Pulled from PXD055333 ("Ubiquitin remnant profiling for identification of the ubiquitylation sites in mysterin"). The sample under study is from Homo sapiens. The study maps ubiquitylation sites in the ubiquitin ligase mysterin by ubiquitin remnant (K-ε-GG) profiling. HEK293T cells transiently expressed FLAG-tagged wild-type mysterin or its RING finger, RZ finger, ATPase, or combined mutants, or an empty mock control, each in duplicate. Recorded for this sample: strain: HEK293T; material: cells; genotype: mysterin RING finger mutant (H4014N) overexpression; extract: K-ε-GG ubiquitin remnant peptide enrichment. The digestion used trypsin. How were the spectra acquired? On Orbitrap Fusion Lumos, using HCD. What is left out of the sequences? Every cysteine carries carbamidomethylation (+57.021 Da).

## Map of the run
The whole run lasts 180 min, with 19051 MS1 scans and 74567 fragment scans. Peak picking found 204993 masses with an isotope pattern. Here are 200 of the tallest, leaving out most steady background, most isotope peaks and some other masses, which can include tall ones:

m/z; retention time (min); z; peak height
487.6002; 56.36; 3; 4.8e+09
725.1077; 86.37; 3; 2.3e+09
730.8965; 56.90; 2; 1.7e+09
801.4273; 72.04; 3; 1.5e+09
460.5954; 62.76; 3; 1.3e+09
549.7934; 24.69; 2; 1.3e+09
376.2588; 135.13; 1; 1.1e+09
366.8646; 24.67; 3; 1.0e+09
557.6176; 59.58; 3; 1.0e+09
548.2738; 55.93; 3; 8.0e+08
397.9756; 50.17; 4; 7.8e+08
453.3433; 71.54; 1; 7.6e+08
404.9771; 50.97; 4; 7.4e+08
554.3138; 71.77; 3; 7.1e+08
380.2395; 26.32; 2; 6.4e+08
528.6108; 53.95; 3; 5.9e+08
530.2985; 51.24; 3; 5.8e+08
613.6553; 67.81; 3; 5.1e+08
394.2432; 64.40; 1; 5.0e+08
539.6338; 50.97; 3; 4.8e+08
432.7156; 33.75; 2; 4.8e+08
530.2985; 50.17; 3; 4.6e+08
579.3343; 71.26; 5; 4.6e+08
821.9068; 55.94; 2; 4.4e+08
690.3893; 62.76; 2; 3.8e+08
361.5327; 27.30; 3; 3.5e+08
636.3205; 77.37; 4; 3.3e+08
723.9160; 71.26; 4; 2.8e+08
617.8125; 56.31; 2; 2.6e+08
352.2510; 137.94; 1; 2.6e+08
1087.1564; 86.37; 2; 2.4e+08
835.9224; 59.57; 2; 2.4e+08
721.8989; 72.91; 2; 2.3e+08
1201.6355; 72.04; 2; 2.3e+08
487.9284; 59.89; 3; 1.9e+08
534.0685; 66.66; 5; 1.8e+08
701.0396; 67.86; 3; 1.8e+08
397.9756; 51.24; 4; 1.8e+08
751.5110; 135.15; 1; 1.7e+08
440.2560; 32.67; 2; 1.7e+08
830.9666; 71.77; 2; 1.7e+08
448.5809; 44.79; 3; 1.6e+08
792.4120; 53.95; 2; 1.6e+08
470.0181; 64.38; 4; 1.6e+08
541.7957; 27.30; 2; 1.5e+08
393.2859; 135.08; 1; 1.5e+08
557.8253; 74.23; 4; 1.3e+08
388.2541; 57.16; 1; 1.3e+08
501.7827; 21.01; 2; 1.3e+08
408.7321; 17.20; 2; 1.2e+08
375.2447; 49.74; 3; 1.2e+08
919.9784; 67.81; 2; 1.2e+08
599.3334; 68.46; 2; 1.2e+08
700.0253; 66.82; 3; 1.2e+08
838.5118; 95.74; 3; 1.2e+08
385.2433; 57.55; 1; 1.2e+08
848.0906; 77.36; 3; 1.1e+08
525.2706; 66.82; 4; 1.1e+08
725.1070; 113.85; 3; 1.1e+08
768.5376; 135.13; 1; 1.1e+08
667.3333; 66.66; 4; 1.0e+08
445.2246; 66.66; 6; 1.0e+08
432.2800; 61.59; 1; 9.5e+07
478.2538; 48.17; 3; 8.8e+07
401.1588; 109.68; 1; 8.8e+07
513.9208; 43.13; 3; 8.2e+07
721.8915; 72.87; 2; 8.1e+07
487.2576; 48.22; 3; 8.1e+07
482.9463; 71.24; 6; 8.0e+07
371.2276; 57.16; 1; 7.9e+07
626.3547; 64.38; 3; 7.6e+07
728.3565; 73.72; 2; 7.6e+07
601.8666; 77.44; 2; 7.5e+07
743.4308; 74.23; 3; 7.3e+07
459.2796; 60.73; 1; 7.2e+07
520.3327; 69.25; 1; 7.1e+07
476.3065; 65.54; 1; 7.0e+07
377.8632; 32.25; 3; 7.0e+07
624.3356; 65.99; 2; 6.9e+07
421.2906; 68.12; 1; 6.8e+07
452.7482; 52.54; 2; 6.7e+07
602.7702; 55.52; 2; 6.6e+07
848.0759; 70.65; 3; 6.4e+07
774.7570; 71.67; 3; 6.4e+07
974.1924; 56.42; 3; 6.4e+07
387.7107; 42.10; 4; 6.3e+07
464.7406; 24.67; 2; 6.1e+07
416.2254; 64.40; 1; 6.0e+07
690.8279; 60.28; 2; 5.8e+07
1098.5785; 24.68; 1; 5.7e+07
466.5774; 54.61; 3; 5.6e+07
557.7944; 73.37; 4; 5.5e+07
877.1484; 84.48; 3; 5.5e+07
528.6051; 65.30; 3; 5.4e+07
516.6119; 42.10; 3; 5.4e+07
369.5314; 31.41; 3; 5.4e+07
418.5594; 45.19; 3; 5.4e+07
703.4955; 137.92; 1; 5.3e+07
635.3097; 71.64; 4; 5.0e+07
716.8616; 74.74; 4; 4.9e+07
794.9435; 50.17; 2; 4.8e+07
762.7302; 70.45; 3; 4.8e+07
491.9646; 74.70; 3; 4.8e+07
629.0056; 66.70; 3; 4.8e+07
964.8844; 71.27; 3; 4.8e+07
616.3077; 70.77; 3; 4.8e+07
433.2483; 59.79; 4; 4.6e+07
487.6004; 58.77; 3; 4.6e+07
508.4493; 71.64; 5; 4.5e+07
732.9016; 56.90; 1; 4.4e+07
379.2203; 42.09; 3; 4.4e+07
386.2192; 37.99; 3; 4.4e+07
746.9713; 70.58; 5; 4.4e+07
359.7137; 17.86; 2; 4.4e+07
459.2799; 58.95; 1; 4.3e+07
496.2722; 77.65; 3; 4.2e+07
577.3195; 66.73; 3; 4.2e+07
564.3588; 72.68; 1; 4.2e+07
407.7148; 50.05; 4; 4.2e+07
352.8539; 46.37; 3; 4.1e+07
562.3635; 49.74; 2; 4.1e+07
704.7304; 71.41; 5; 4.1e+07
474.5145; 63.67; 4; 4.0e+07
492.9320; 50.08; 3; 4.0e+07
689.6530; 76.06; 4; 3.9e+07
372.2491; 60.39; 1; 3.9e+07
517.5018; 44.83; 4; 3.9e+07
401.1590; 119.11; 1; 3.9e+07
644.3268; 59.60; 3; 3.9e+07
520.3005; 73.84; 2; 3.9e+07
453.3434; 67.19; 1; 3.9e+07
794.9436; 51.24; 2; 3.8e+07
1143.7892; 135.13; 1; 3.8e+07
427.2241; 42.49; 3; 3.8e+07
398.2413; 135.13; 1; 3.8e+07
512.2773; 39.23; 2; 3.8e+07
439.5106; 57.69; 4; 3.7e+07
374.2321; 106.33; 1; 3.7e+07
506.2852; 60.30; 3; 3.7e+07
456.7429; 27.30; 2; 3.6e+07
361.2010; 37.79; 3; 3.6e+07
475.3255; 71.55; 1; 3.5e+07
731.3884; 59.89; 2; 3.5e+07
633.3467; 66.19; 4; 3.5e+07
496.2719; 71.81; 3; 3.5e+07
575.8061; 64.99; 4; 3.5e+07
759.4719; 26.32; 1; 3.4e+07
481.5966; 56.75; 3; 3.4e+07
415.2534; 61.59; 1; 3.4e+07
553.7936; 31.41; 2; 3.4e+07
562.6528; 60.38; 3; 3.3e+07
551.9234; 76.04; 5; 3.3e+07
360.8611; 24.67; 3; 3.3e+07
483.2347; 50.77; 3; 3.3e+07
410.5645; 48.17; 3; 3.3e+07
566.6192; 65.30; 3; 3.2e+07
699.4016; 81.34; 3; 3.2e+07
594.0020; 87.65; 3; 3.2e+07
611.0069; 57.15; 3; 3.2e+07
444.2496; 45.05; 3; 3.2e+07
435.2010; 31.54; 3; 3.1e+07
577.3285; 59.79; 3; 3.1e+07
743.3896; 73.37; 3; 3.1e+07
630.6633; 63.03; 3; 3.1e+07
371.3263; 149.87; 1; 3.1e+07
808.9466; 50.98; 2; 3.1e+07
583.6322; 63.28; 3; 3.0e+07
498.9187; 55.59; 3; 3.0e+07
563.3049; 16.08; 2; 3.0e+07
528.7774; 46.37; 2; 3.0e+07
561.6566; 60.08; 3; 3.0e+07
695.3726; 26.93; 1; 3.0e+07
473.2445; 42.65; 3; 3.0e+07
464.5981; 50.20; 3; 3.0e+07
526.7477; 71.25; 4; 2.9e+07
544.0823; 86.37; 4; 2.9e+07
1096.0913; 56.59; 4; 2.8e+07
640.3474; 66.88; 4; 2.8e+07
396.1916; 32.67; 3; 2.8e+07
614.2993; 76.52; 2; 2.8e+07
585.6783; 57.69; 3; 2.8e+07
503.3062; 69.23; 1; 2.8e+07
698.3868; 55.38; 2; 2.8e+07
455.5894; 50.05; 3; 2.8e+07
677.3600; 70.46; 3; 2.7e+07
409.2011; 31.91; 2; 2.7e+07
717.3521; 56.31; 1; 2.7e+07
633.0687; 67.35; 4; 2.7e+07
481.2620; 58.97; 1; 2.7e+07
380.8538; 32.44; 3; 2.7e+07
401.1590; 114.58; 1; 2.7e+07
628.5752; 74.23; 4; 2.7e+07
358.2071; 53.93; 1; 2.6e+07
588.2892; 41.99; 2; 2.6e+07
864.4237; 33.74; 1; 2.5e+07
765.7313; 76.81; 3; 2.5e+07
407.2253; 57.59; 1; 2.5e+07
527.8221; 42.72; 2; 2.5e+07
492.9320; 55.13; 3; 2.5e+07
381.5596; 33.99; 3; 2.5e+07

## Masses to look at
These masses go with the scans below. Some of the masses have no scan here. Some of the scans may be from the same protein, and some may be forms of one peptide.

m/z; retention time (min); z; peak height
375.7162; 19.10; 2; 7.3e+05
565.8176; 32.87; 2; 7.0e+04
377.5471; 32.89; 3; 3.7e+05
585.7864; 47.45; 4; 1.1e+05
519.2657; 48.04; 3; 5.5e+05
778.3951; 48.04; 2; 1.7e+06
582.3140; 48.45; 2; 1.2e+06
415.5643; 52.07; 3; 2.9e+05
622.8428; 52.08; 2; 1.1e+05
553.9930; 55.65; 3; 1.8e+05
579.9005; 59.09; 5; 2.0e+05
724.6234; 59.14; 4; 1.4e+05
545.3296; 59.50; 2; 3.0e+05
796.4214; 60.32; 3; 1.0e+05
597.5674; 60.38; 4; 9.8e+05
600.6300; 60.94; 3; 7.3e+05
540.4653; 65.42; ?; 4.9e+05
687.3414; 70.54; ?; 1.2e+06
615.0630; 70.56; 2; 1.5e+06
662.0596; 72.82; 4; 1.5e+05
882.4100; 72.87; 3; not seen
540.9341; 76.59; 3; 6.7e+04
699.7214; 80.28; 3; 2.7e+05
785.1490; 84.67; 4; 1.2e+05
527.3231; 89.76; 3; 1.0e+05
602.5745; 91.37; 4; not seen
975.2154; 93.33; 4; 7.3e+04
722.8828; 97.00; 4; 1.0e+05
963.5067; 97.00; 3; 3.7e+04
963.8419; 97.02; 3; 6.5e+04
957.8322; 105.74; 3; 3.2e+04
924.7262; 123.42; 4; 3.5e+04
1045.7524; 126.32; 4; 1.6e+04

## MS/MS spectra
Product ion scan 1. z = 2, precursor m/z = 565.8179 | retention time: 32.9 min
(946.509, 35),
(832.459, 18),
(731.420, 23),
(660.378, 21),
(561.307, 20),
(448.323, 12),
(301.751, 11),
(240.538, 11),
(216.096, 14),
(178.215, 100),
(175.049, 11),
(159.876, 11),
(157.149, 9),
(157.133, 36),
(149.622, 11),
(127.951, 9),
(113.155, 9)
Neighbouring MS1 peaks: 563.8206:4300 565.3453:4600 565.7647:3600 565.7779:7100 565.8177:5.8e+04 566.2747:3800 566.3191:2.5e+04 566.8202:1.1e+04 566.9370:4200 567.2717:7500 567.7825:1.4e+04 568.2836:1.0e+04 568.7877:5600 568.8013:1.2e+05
Suggested sequence: AINTAVK(+114.04)SGR
Certainty: 0.99
Could also be: none
From: Cytoplasmic dynein 1 heavy chain 1 (DYNC1H1, Q14204)
Annotated peaks:
ion	m/z
y4	561.307
y5	660.378
y6	731.420
y7	832.459
y8	946.509
a2	157.133
internal NT	216.096

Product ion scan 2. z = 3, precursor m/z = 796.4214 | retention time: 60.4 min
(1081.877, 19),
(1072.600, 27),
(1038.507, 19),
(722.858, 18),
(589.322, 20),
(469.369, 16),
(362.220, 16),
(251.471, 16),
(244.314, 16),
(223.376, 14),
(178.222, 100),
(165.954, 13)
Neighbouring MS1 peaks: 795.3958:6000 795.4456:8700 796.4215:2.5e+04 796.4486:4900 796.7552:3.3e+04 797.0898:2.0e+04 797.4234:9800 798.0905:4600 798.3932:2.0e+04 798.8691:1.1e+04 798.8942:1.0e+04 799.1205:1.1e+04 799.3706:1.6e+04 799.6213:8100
Suggested sequence: ALKDEEKMELQEIQLK(+114.04)EAK
Certainty: 0.50
Could also be: ALKDEEKMELQEIQLKEAK(+114.04) (0.05)
The fragments leave the site open.
From: Isoform 2 of Tropomyosin alpha-3 chain (TPM3, P06753-2) (or a close relative), if the peptide is right
Annotated peaks, taking the likeliest candidate:
ion	m/z
y4	589.322
y8	1072.600
b12²⁺	722.858

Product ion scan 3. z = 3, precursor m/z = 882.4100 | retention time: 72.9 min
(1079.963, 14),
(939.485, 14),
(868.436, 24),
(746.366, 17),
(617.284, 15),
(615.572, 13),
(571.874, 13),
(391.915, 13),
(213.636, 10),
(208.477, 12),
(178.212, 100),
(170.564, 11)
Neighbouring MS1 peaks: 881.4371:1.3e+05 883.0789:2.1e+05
Suggested sequence: MLK(+114.04)MQMLEDEDDLAYAETEKK
Certainty: 0.60
Could also be: none
From: Cytoplasmic dynein 1 heavy chain 1 (DYNC1H1, Q14204), if the peptide is right
Annotated peaks:
ion	m/z
y7	868.436
y8	939.485
y18²⁺	1079.963
b5	746.366

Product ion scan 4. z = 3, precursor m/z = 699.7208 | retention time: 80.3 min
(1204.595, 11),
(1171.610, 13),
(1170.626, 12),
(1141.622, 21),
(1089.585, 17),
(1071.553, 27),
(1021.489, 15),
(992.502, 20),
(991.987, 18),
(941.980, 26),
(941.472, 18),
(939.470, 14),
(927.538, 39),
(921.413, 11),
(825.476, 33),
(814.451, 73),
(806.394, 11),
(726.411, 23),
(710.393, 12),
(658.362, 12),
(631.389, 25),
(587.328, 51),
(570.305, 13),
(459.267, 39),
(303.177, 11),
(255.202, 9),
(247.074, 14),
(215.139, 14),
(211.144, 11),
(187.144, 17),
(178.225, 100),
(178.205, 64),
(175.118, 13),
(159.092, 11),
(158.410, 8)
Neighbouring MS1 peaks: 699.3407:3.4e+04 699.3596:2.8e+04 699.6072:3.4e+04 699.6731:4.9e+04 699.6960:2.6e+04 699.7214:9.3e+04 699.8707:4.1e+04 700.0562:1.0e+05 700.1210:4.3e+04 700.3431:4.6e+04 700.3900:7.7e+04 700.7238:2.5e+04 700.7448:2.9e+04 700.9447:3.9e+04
Suggested sequence: VSK(+114.04)SPLVMDVLNIQGVQR
Certainty: 0.99
Could also be: none
From: Cytoplasmic dynein 1 heavy chain 1 (DYNC1H1, Q14204)
Annotated peaks:
ion	m/z
y1	175.118
y2	303.177
y4	459.267
y5	587.328
y7	814.451
y8	927.538
y10	1141.622
b6	726.411
b7	825.476
b9	1071.553
b10	1170.626
y5-NH3	570.305
internal PL	211.144
internal MD	247.074

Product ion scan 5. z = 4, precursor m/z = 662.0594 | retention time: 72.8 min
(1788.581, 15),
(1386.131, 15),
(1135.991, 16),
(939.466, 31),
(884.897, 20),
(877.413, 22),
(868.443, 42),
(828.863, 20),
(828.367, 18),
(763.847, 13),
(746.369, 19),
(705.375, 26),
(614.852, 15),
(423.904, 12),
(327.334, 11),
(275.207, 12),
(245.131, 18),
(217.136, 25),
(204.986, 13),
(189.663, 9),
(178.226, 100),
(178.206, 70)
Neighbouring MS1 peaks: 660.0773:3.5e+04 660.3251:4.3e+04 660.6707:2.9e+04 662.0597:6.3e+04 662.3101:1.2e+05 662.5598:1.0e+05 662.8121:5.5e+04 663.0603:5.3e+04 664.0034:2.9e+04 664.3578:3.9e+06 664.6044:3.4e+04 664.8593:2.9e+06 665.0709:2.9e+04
Suggested sequence: MLK(+114.04)MQMLEDEDDLAYAETEKK
Certainty: 0.90
Could also be: none
From: Cytoplasmic dynein 1 heavy chain 1 (DYNC1H1, Q14204)
Annotated peaks:
ion	m/z
y2	275.207
y6	705.375
y7	868.443
y8	939.466
y13²⁺	763.847
y14²⁺	828.367
y15²⁺	884.897
b2	245.131
b5	746.369
b6	877.413
a2	217.136
y14²⁺ iso1	828.863

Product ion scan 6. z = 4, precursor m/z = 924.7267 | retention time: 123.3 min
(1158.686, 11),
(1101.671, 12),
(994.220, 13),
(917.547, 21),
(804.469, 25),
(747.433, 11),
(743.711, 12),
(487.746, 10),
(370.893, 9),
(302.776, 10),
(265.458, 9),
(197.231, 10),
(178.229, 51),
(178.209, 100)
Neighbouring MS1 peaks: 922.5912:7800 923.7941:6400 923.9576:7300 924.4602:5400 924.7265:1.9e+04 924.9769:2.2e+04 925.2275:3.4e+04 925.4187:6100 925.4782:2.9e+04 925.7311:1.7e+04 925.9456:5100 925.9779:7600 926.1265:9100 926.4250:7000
Suggested sequence: QDVYDLLK(+114.04)TNLYQDDAVTGEAAGLALGLVMLGSK
Certainty: 0.60
Could also be: none
From: 26S proteasome non-ATPase regulatory subunit 1 (PSMD1, Q99460), if the peptide is right
Annotated peaks:
ion	m/z
y7	747.433
y8	804.469
y9	917.547
y11	1101.671
y12	1158.686

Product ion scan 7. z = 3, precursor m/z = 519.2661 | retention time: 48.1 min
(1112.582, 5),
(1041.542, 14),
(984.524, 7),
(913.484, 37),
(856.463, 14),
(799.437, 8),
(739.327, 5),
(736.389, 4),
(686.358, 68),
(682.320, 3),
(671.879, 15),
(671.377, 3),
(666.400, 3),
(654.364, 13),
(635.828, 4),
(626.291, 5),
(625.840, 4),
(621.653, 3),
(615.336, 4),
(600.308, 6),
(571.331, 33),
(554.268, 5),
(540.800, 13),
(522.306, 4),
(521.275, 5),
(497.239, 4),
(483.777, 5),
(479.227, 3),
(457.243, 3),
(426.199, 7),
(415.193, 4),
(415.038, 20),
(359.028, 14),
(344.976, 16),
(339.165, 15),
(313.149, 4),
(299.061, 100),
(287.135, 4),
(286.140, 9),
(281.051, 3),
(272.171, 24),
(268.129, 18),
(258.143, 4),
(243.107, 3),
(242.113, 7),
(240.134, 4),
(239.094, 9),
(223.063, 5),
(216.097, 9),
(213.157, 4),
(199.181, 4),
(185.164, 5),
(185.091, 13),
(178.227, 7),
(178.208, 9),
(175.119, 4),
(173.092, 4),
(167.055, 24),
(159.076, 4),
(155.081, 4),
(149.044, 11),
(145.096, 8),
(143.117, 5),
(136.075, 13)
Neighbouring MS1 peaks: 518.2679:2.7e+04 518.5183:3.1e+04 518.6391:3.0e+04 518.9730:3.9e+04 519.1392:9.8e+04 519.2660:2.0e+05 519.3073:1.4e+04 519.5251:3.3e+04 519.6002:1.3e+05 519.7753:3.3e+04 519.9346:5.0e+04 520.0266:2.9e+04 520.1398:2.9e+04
Suggested sequence: (+42.01)-AATASAGAGGIDGK(+114.04)PR
Certainty: 0.99
Could also be: none
From: Mitochondrial 2-oxoglutarate/malate carrier protein (SLC25A11, Q02978)
Annotated peaks:
ion	m/z
y1	175.119
y2	272.171
y4	571.331
y5	686.358
y6	799.437
y7	856.463
y8	913.484
y8²⁺	457.243
y9	984.524
y10	1041.542
y10²⁺	521.275
y11	1112.582
y12²⁺	600.308
y13²⁺	635.828
b2	185.091
b3	286.140
b3-H2O	268.129
b4-H2O	339.165
b5-H2O	426.199
b6-H2O	497.239
b9-H2O	682.320
a3	258.143
internal AT-CO	145.096
internal AT-H2O	155.081
internal AS	159.076
internal AT	173.092
internal SAG	216.097
internal GAGG	243.107
internal ASAG	287.135
internal DGK(+114.04)	415.193

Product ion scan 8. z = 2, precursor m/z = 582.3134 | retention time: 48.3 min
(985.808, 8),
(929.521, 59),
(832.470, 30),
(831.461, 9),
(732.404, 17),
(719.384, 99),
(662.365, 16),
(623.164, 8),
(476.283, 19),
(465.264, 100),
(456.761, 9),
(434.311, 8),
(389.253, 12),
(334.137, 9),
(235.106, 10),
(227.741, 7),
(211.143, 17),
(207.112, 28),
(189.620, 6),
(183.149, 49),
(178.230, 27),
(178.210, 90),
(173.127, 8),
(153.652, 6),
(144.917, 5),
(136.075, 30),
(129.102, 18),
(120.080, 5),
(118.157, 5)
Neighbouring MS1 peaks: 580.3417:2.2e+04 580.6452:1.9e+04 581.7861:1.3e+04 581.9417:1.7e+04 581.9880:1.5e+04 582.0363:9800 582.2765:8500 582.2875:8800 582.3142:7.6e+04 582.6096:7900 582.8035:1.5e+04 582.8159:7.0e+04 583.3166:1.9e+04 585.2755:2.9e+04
Suggested sequence: YAPLGWSK(+114.04)K
Certainty: 0.95
Could also be: none
From: Cytoplasmic dynein 1 heavy chain 1 (DYNC1H1, Q14204)
Annotated peaks:
ion	m/z
y2	389.253
y3	476.283
y4	662.365
y5	719.384
y6	832.470
y7	929.521
y7²⁺	465.264
b2	235.106
y1-H2O	129.102
a2	207.112
internal PL-CO	183.149
internal PL	211.143
immonium Y	136.075

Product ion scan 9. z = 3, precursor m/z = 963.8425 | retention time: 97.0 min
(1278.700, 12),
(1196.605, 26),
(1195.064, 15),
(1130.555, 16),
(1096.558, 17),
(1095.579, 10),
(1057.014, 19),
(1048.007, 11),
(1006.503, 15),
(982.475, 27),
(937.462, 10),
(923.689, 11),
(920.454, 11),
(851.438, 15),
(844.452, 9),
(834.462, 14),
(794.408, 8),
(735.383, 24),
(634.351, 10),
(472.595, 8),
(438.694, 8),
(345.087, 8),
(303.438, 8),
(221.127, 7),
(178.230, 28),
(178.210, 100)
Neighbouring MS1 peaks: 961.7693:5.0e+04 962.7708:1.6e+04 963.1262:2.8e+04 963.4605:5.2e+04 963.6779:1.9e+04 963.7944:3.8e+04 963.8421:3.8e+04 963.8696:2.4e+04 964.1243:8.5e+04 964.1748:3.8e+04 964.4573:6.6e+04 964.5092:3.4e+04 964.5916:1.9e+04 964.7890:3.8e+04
Suggested sequence: QNISPDKIPWSALK(+114.04)TLMAQSIYGGR isolated at M+1
Certainty: 0.40
Could also be: QNISPDK(+114.04)IPWSALKTLMAQSIYGGR isolated at M+1 (0.20)
The fragments leave the site open.
From: Cytoplasmic dynein 1 heavy chain 1 (DYNC1H1, Q14204), if the peptide is right
Annotated peaks, taking the likeliest candidate:
ion	m/z
y8	851.438
y9	982.475
y10	1095.579
y11	1196.605

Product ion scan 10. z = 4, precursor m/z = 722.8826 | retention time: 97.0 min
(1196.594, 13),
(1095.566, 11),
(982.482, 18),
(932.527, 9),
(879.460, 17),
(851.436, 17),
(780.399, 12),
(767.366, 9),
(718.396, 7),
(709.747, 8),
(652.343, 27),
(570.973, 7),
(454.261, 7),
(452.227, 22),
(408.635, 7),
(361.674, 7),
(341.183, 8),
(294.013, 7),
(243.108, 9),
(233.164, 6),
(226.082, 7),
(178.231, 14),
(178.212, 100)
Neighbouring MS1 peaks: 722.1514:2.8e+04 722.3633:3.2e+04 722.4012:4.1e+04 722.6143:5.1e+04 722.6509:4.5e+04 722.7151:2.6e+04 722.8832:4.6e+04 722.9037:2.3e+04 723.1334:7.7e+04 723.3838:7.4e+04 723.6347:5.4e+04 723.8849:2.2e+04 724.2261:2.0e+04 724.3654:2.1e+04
Suggested sequence: QNISPDKIPWSALK(+114.04)TLMAQSIYGGR
Certainty: 0.85
Could also be: QNISPDK(+114.04)IPWSALKTLMAQSIYGGR (0.05)
The fragments leave the site open.
From: Cytoplasmic dynein 1 heavy chain 1 (DYNC1H1, Q14204)
Annotated peaks, taking the likeliest candidate:
ion	m/z
y4	452.227
y6	652.343
y7	780.399
y8	851.436
y9	982.482
y10	1095.566
y11	1196.594
b2	243.108
b2-NH3	226.082
b8-NH3	879.460
internal PDK	341.183

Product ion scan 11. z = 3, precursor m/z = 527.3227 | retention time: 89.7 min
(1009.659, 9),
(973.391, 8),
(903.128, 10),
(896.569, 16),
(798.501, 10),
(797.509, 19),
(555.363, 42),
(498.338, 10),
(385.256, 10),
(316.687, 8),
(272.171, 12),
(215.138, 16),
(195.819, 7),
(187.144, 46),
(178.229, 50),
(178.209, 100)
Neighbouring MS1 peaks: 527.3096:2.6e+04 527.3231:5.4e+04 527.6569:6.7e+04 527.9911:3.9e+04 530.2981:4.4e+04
Suggested sequence: TLINELVK(+114.04)GILPR
Certainty: 0.99
Could also be: none
From: Cytoplasmic dynein 1 heavy chain 1 (DYNC1H1, Q14204)
Annotated peaks:
ion	m/z
y2	272.171
y3	385.256
y4	498.338
y5	555.363
y6	797.509
y7	896.569
y8	1009.659
b2	215.138
a2	187.144

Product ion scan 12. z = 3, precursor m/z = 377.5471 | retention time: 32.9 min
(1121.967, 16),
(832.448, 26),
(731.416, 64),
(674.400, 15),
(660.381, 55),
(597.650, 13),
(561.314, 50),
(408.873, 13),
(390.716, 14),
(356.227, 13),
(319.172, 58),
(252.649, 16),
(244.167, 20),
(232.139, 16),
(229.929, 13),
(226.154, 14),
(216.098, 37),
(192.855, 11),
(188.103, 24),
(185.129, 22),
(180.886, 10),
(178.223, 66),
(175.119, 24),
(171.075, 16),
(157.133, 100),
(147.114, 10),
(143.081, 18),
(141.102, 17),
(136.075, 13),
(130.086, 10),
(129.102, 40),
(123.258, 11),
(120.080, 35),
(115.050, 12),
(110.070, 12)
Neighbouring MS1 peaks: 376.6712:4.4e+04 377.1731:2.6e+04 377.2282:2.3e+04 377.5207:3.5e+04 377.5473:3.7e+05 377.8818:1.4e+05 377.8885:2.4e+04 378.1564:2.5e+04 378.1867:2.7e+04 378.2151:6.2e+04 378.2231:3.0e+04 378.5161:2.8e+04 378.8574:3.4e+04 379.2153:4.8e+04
Same neutral mass as scan 1, in a different charge state and at about the same time. The peaks in common include that scan's y4, y5, y6 and y7.
Suggested sequence: AINTAVK(+114.04)SGR
Certainty: 0.99
Could also be: none
From: Cytoplasmic dynein 1 heavy chain 1 (DYNC1H1, Q14204)
Annotated peaks:
ion	m/z
y1	175.119
y2	232.139
y3	319.172
y4	561.314
y5	660.381
y6	731.416
y7	832.448
b2	185.129
a2	157.133
internal NT-CO	188.103
internal NT	216.098

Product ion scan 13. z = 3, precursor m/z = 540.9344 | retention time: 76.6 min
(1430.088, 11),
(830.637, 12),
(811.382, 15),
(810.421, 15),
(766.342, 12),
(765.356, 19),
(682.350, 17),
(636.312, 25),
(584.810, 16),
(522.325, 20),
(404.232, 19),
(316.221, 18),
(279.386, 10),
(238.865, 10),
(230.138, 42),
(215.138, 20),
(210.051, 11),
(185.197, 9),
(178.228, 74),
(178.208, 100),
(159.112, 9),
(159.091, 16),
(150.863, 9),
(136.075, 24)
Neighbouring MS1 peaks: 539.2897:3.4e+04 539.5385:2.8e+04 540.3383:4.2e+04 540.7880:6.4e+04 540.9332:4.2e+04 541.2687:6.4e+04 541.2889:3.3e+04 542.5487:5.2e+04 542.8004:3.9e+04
Suggested sequence: YK(+114.04)LYQEMFAWK
Certainty: 0.90
Could also be: none
From: Cytoplasmic dynein 1 heavy chain 1 (DYNC1H1, Q14204)
Annotated peaks:
ion	m/z
y3	404.232
y6	811.382
b4	682.350
b5	810.421
immonium Y	136.075
immonium W	159.091

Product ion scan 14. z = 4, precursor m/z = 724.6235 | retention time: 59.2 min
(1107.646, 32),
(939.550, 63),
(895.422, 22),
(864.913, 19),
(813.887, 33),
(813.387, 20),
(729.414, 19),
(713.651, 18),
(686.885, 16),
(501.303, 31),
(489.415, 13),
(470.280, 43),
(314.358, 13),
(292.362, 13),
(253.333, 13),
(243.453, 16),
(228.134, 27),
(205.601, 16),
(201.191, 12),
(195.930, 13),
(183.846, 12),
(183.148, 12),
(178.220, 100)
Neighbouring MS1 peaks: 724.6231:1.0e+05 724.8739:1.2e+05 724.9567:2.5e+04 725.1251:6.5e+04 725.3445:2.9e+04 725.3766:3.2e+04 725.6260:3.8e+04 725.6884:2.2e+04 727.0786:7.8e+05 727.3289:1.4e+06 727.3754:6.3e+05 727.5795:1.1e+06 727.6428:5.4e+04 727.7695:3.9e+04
Suggested sequence: VQYK(+114.04)SNCKPSTFAYPAPLEVPKEK
Certainty: 0.45
Could also be: VQYKSNCK(+114.04)PSTFAYPAPLEVPKEK (0.40)
The fragments leave the site open.
From: 26S proteasome non-ATPase regulatory subunit 1 (PSMD1, Q99460)
Annotated peaks, taking the likeliest candidate:
ion	m/z
y4	501.303
y6	729.414
y8	939.550
y8²⁺	470.280
y10	1107.646
b2	228.134
b13²⁺	813.387
b13²⁺ iso1	813.887

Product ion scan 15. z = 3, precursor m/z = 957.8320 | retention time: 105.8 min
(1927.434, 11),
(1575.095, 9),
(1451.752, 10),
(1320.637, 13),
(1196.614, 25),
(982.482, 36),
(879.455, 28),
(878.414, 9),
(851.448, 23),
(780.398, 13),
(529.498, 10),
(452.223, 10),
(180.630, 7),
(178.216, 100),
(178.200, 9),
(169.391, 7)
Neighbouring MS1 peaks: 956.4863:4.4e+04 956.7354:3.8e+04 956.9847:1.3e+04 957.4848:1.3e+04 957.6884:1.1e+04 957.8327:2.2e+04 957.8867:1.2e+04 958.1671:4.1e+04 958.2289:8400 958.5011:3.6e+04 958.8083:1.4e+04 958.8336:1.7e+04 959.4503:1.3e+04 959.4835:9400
Relative to scan 10, this peptide measures about 17.03 Da lighter. Recurring here: that scan's y4, y7, y8, y9 and y11.
Suggested sequence: (-17.03)-QNISPDKIPWSALK(+114.04)TLMAQSIYGGR
Certainty: 0.90
Could also be: none
From: Cytoplasmic dynein 1 heavy chain 1 (DYNC1H1, Q14204)
Annotated peaks:
ion	m/z
y4	452.223
y7	780.398
y8	851.448
y9	982.482
y11	1196.614
b8	879.455
b12	1320.637

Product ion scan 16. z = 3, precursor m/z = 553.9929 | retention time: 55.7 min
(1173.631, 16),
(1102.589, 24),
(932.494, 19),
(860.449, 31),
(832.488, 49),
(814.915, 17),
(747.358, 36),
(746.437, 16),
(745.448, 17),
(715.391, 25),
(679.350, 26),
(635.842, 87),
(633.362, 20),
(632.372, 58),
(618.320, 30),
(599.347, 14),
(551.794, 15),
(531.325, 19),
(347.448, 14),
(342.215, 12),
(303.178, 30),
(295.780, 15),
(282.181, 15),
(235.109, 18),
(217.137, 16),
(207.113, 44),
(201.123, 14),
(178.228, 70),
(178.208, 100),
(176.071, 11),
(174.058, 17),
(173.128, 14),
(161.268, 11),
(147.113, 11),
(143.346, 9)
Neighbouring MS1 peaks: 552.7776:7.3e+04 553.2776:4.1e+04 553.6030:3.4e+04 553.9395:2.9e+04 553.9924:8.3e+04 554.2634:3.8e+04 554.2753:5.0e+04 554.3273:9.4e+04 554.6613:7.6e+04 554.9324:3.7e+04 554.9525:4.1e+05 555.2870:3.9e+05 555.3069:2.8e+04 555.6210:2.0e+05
Suggested sequence: EKVSTAVLSITAK(+114.04)AK
Certainty: 0.85
Could also be: none
From: 26S proteasome non-ATPase regulatory subunit 1 (PSMD1, Q99460)
Annotated peaks:
ion	m/z
y1	147.113
y4	531.325
y5	632.372
y6	745.448
y7	832.488
b7	715.391
y2-NH3	201.123

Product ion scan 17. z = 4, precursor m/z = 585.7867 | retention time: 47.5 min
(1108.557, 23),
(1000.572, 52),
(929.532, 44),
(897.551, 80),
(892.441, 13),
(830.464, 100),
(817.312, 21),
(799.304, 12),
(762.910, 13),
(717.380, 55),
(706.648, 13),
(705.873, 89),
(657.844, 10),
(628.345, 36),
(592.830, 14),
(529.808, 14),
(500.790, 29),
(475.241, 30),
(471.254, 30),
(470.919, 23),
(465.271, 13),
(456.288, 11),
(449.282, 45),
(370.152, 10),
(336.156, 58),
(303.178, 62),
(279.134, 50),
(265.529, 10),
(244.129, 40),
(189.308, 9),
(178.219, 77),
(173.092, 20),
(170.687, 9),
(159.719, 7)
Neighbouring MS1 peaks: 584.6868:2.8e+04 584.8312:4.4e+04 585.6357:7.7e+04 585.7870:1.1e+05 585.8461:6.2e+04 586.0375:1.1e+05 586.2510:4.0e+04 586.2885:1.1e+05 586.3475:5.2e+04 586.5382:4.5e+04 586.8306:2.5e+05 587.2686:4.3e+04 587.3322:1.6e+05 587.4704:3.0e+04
Suggested sequence: QCVENADLPEGEK(+114.04)KPIDQR
Certainty: 0.50
Could also be: QCVENADLPEGEKK(+114.04)PIDQR (0.40)
The fragments leave the site open.
From: 26S proteasome non-ATPase regulatory subunit 1 (PSMD1, Q99460)
Annotated peaks, taking the likeliest candidate:
ion	m/z
y2	303.178
y5	628.345
y9²⁺	592.830
y11²⁺	705.873
y11³⁺	470.919
b7	817.312
b3-H2O	370.152
b7-H2O	799.304
y11³⁺ iso1	471.254

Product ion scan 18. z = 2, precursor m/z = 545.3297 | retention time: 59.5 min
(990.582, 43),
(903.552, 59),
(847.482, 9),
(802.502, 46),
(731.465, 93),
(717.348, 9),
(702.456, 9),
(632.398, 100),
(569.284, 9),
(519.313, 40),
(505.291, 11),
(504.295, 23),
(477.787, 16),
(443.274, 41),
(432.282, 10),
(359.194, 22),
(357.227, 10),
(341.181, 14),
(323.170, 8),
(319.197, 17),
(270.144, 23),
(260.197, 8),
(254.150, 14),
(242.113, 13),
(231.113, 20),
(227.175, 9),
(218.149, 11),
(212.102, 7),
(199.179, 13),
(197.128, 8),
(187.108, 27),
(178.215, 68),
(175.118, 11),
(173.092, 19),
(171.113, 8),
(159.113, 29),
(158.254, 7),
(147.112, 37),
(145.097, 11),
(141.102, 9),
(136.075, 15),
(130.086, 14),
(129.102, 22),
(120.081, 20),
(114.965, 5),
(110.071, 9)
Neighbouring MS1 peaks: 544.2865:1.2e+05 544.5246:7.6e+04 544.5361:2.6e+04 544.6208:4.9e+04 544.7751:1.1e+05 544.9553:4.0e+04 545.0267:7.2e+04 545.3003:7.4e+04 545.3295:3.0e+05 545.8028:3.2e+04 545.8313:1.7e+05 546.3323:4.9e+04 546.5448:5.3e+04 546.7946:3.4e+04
Suggested sequence: VSTAVLSITAK
Certainty: 0.99
Could also be: none
From: 26S proteasome non-ATPase regulatory subunit 1 (PSMD1, Q99460)
Annotated peaks:
ion	m/z
y1	147.112
y2	218.149
y3	319.197
y4	432.282
y5	519.313
y6	632.398
y7	731.465
y8	802.502
y9	903.552
y10	990.582
b2	187.108
b4	359.194
y1-H2O	129.102
y1-NH3	130.086
y7-H2O²⁺	357.227
y9-H2O²⁺	443.274
b3-H2O	270.144
b4-H2O	341.181
a2	159.113
internal TA-CO	145.097
internal AV	171.113
internal TA	173.092

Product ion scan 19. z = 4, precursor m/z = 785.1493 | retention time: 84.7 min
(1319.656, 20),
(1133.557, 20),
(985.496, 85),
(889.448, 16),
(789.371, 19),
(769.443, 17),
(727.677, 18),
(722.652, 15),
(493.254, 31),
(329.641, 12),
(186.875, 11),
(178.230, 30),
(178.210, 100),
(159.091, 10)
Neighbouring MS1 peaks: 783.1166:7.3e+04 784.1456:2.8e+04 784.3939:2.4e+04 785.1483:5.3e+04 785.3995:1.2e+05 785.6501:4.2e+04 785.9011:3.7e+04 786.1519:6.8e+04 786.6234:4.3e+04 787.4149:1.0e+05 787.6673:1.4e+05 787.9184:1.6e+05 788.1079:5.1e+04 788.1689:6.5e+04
Suggested sequence: AMSRPILYSNWLSK(+114.04)DYIPVDQEELR
Certainty: 0.60
Could also be: none
From: Cytoplasmic dynein 1 heavy chain 1 (DYNC1H1, Q14204), if the peptide is right
Annotated peaks:
ion	m/z
y6	789.371
y8	985.496
y8²⁺	493.254
b7	769.443
b10	1133.557
b11	1319.656
immonium W	159.091

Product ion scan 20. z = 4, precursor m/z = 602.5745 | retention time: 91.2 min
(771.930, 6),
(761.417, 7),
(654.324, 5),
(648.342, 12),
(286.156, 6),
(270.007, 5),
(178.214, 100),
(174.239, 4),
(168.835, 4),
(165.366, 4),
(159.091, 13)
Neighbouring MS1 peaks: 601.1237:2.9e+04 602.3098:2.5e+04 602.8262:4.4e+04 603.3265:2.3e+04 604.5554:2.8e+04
Suggested sequence: WVMLK(+114.04)NVHLAPGWLMQLEK
Certainty: 0.60
Could also be: none
From: Cytoplasmic dynein 1 heavy chain 1 (DYNC1H1, Q14204), if the peptide is right
Annotated peaks:
ion	m/z
y5	648.342
y6	761.417
b2	286.156
immonium W	159.091

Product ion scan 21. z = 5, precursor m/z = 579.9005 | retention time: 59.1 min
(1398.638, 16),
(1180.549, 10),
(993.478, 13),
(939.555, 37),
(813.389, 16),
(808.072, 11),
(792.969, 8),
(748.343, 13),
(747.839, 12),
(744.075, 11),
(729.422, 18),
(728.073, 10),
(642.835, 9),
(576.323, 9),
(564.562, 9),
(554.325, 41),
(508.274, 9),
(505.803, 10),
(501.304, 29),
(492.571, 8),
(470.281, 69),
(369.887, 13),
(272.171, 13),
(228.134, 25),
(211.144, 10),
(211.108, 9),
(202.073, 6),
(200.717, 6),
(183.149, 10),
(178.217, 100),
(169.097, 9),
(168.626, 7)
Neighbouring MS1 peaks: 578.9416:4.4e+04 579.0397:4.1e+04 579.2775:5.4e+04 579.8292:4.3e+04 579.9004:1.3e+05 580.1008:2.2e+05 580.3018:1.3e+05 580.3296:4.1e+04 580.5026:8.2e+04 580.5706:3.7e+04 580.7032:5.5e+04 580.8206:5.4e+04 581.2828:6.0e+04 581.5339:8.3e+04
Suggested sequence: VQYK(+114.04)SNCKPSTFAYPAPLEVPKEK
Certainty: 0.55
Could also be: VQYKSNCK(+114.04)PSTFAYPAPLEVPKEK (0.35)
The fragments leave the site open.
From: 26S proteasome non-ATPase regulatory subunit 1 (PSMD1, Q99460)
Annotated peaks, taking the likeliest candidate:
ion	m/z
y4	501.304
y6	729.422
y8	939.555
y8²⁺	470.281
y9²⁺	505.803
y10²⁺	554.325
y10³⁺	369.887
b2	228.134
b13²⁺	813.389
b2-NH3	211.108
internal PA	169.097
internal PL-CO	183.149
internal PL	211.144

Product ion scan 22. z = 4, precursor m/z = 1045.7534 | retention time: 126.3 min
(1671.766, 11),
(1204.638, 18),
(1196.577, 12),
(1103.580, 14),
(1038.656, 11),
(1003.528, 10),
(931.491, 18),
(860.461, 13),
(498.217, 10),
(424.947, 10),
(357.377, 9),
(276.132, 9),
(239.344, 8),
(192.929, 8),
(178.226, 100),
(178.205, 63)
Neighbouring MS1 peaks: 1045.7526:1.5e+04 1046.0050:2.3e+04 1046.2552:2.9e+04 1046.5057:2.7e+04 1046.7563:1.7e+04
Suggested sequence: QFLLDSGYFSDNILCHFCASMISGLVTTAASMPVDIAK
Certainty: 0.60
Could also be: none
From: Mitochondrial 2-oxoglutarate/malate carrier protein (SLC25A11, Q02978), if the peptide is right
Annotated peaks:
ion	m/z
y8	860.461
y9	931.491
y11	1103.580
y12	1204.638
b2	276.132

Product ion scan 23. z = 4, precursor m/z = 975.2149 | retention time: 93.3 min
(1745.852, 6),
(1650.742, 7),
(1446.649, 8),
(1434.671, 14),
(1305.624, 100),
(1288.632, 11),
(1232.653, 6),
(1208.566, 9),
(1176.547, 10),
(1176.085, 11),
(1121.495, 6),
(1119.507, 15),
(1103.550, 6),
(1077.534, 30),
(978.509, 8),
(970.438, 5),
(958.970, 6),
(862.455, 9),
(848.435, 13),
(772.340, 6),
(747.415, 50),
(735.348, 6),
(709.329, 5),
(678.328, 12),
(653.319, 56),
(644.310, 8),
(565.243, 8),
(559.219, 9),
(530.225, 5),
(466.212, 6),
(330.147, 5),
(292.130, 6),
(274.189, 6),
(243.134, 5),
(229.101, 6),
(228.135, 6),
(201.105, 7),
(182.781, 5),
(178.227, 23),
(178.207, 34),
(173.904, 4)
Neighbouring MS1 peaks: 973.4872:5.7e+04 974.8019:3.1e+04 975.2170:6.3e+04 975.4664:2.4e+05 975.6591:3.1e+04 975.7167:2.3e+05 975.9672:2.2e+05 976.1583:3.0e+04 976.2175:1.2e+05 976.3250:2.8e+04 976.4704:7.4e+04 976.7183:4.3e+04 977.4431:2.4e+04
Suggested sequence: YGAAMALGICCAGTGNK(+114.04)EAINLLEPMTNDPVNYVR
Certainty: 0.90
Could also be: none
From: 26S proteasome non-ATPase regulatory subunit 1 (PSMD1, Q99460)
Annotated peaks:
ion	m/z
y2	274.189
y6	747.415
y7	862.455
y9	1077.534
y10	1208.566
y11	1305.624
y11²⁺	653.319
y12	1434.671
b3	292.130
b6	565.243
b7	678.328
b8	735.348
b9	848.435
b18²⁺	970.438
b21²⁺	1119.507
y11-H2O²⁺	644.310
y12-NH3²⁺	709.329
internal PM-CO	201.105
internal IN	228.135
internal PM	229.101
internal LE	243.134
internal PMT	330.147
internal PMTND	559.219

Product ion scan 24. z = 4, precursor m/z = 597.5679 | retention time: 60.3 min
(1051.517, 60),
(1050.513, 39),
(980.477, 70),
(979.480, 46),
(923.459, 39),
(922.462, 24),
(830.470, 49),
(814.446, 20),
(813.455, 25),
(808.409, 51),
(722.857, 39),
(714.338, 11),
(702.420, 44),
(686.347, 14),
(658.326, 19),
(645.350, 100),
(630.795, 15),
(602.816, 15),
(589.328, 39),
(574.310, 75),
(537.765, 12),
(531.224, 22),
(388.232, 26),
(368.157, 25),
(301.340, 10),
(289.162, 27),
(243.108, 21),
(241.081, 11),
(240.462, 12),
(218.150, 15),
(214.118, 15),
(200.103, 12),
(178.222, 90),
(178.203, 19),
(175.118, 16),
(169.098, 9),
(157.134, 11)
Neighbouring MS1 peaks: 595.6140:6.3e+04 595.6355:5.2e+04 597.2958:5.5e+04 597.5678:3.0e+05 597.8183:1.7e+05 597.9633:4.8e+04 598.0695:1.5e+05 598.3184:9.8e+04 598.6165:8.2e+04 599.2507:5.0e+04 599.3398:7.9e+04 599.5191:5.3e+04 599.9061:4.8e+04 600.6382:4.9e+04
Suggested sequence: ALKDEEKMELQEIQLK(+114.04)EAK
Certainty: 0.95
Could also be: none
From: Isoform 2 of Tropomyosin alpha-3 chain (TPM3, P06753-2) (or a close relative)
Annotated peaks:
ion	m/z
y2	218.150
y4	589.328
y5	702.420
y6	830.470
b6	686.347
b7	814.446
b9²⁺	537.765
b11²⁺	658.326
b12²⁺	722.857
y6-NH3	813.455
b12-NH3²⁺	714.338
a2	157.134

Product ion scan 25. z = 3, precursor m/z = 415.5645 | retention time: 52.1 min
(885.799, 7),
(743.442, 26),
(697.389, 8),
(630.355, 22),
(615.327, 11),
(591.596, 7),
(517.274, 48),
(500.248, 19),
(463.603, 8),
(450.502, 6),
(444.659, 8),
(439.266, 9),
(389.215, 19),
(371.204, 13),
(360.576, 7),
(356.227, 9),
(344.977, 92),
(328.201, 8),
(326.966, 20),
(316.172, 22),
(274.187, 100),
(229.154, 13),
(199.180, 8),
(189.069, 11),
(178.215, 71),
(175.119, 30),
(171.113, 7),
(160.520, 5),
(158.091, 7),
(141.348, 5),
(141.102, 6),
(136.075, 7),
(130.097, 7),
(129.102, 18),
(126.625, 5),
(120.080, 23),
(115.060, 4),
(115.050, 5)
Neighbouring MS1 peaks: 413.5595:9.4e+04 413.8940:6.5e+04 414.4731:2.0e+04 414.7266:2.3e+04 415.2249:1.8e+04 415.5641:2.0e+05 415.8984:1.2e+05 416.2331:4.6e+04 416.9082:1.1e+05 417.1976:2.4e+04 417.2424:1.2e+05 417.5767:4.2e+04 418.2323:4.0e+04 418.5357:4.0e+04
Suggested sequence: MGAK(+114.04)LLQDVR
Certainty: 0.99
Could also be: none
From: Cytoplasmic dynein 1 heavy chain 1 (DYNC1H1, Q14204)
Annotated peaks:
ion	m/z
y1	175.119
y2	274.187
y3	389.215
y4	517.274
y5	630.355
y6	743.442
b2	189.069
b5	615.327
y1-NH3	158.091
y3-H2O	371.204
y4-NH3	500.248
internal K(+114.04)L	356.227

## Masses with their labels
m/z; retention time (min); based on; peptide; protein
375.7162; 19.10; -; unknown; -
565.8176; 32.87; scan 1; AINTAVK(+114.04)SGR; DYNC1H1
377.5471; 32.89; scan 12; AINTAVK(+114.04)SGR; DYNC1H1
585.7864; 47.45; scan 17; QCVENADLPEGEK(+114.04)KPIDQR (site uncertain); PSMD1
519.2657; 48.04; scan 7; (+42.01)-AATASAGAGGIDGK(+114.04)PR; SLC25A11
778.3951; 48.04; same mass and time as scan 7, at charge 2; (+42.01)-AATASAGAGGIDGK(+114.04)PR; SLC25A11
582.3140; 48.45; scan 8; YAPLGWSK(+114.04)K; DYNC1H1
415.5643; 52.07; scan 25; MGAK(+114.04)LLQDVR; DYNC1H1
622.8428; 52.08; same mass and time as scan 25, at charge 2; MGAK(+114.04)LLQDVR; DYNC1H1
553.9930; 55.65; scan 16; EKVSTAVLSITAK(+114.04)AK; PSMD1
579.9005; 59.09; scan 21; VQYK(+114.04)SNCKPSTFAYPAPLEVPKEK (site uncertain); PSMD1
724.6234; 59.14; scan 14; VQYK(+114.04)SNCKPSTFAYPAPLEVPKEK (site uncertain); PSMD1
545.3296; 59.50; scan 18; VSTAVLSITAK; PSMD1
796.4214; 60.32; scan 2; ALKDEEKMELQEIQLK(+114.04)EAK (only a guess); TPM3 (or a close relative), if the peptide is right
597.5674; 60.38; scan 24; ALKDEEKMELQEIQLK(+114.04)EAK; TPM3 (or a close relative)
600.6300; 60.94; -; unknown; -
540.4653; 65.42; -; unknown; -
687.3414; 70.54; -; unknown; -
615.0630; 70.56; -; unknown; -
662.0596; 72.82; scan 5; MLK(+114.04)MQMLEDEDDLAYAETEKK; DYNC1H1
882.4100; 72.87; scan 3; MLK(+114.04)MQMLEDEDDLAYAETEKK (uncertain); DYNC1H1, if the peptide is right
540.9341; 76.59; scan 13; YK(+114.04)LYQEMFAWK; DYNC1H1
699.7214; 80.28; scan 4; VSK(+114.04)SPLVMDVLNIQGVQR; DYNC1H1
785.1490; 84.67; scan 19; AMSRPILYSNWLSK(+114.04)DYIPVDQEELR (uncertain); DYNC1H1, if the peptide is right
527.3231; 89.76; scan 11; TLINELVK(+114.04)GILPR; DYNC1H1
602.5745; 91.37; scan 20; WVMLK(+114.04)NVHLAPGWLMQLEK (uncertain); DYNC1H1, if the peptide is right
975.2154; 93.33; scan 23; YGAAMALGICCAGTGNK(+114.04)EAINLLEPMTNDPVNYVR; PSMD1
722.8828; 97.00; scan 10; QNISPDKIPWSALK(+114.04)TLMAQSIYGGR (site uncertain); DYNC1H1
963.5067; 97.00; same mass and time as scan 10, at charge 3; QNISPDKIPWSALK(+114.04)TLMAQSIYGGR (site uncertain); DYNC1H1
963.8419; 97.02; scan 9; QNISPDKIPWSALK(+114.04)TLMAQSIYGGR isolated at M+1 (only a guess); DYNC1H1, if the peptide is right
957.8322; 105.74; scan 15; (-17.03)-QNISPDKIPWSALK(+114.04)TLMAQSIYGGR; DYNC1H1
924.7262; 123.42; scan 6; QDVYDLLK(+114.04)TNLYQDDAVTGEAAGLALGLVMLGSK (uncertain); PSMD1, if the peptide is right
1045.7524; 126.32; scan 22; QFLLDSGYFSDNILCHFCASMISGLVTTAASMPVDIAK (uncertain); SLC25A11, if the peptide is right

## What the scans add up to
- Scans 1, 4, 5, 8, 10, 11, 12, 13, 15 and 25: 8 peptides of Cytoplasmic dynein 1 heavy chain 1 (DYNC1H1, Q14204). These scans cover residues 980-990, 1582-1599, 4083-4092, 4196-4204, 4231-4255, 4343-4363, 4419-4428 and 4450-4462 of its 4646 residues. Scans 3, 9, 19 and 20 may belong here too.
- Scans 14, 16, 17, 18, 21 and 23: 5 peptides of 26S proteasome non-ATPase regulatory subunit 1 (PSMD1, Q99460). These scans cover residues 111-129, 650-684, 800-823 and 826-840 of its 953 residues. Scan 6 may belong here too.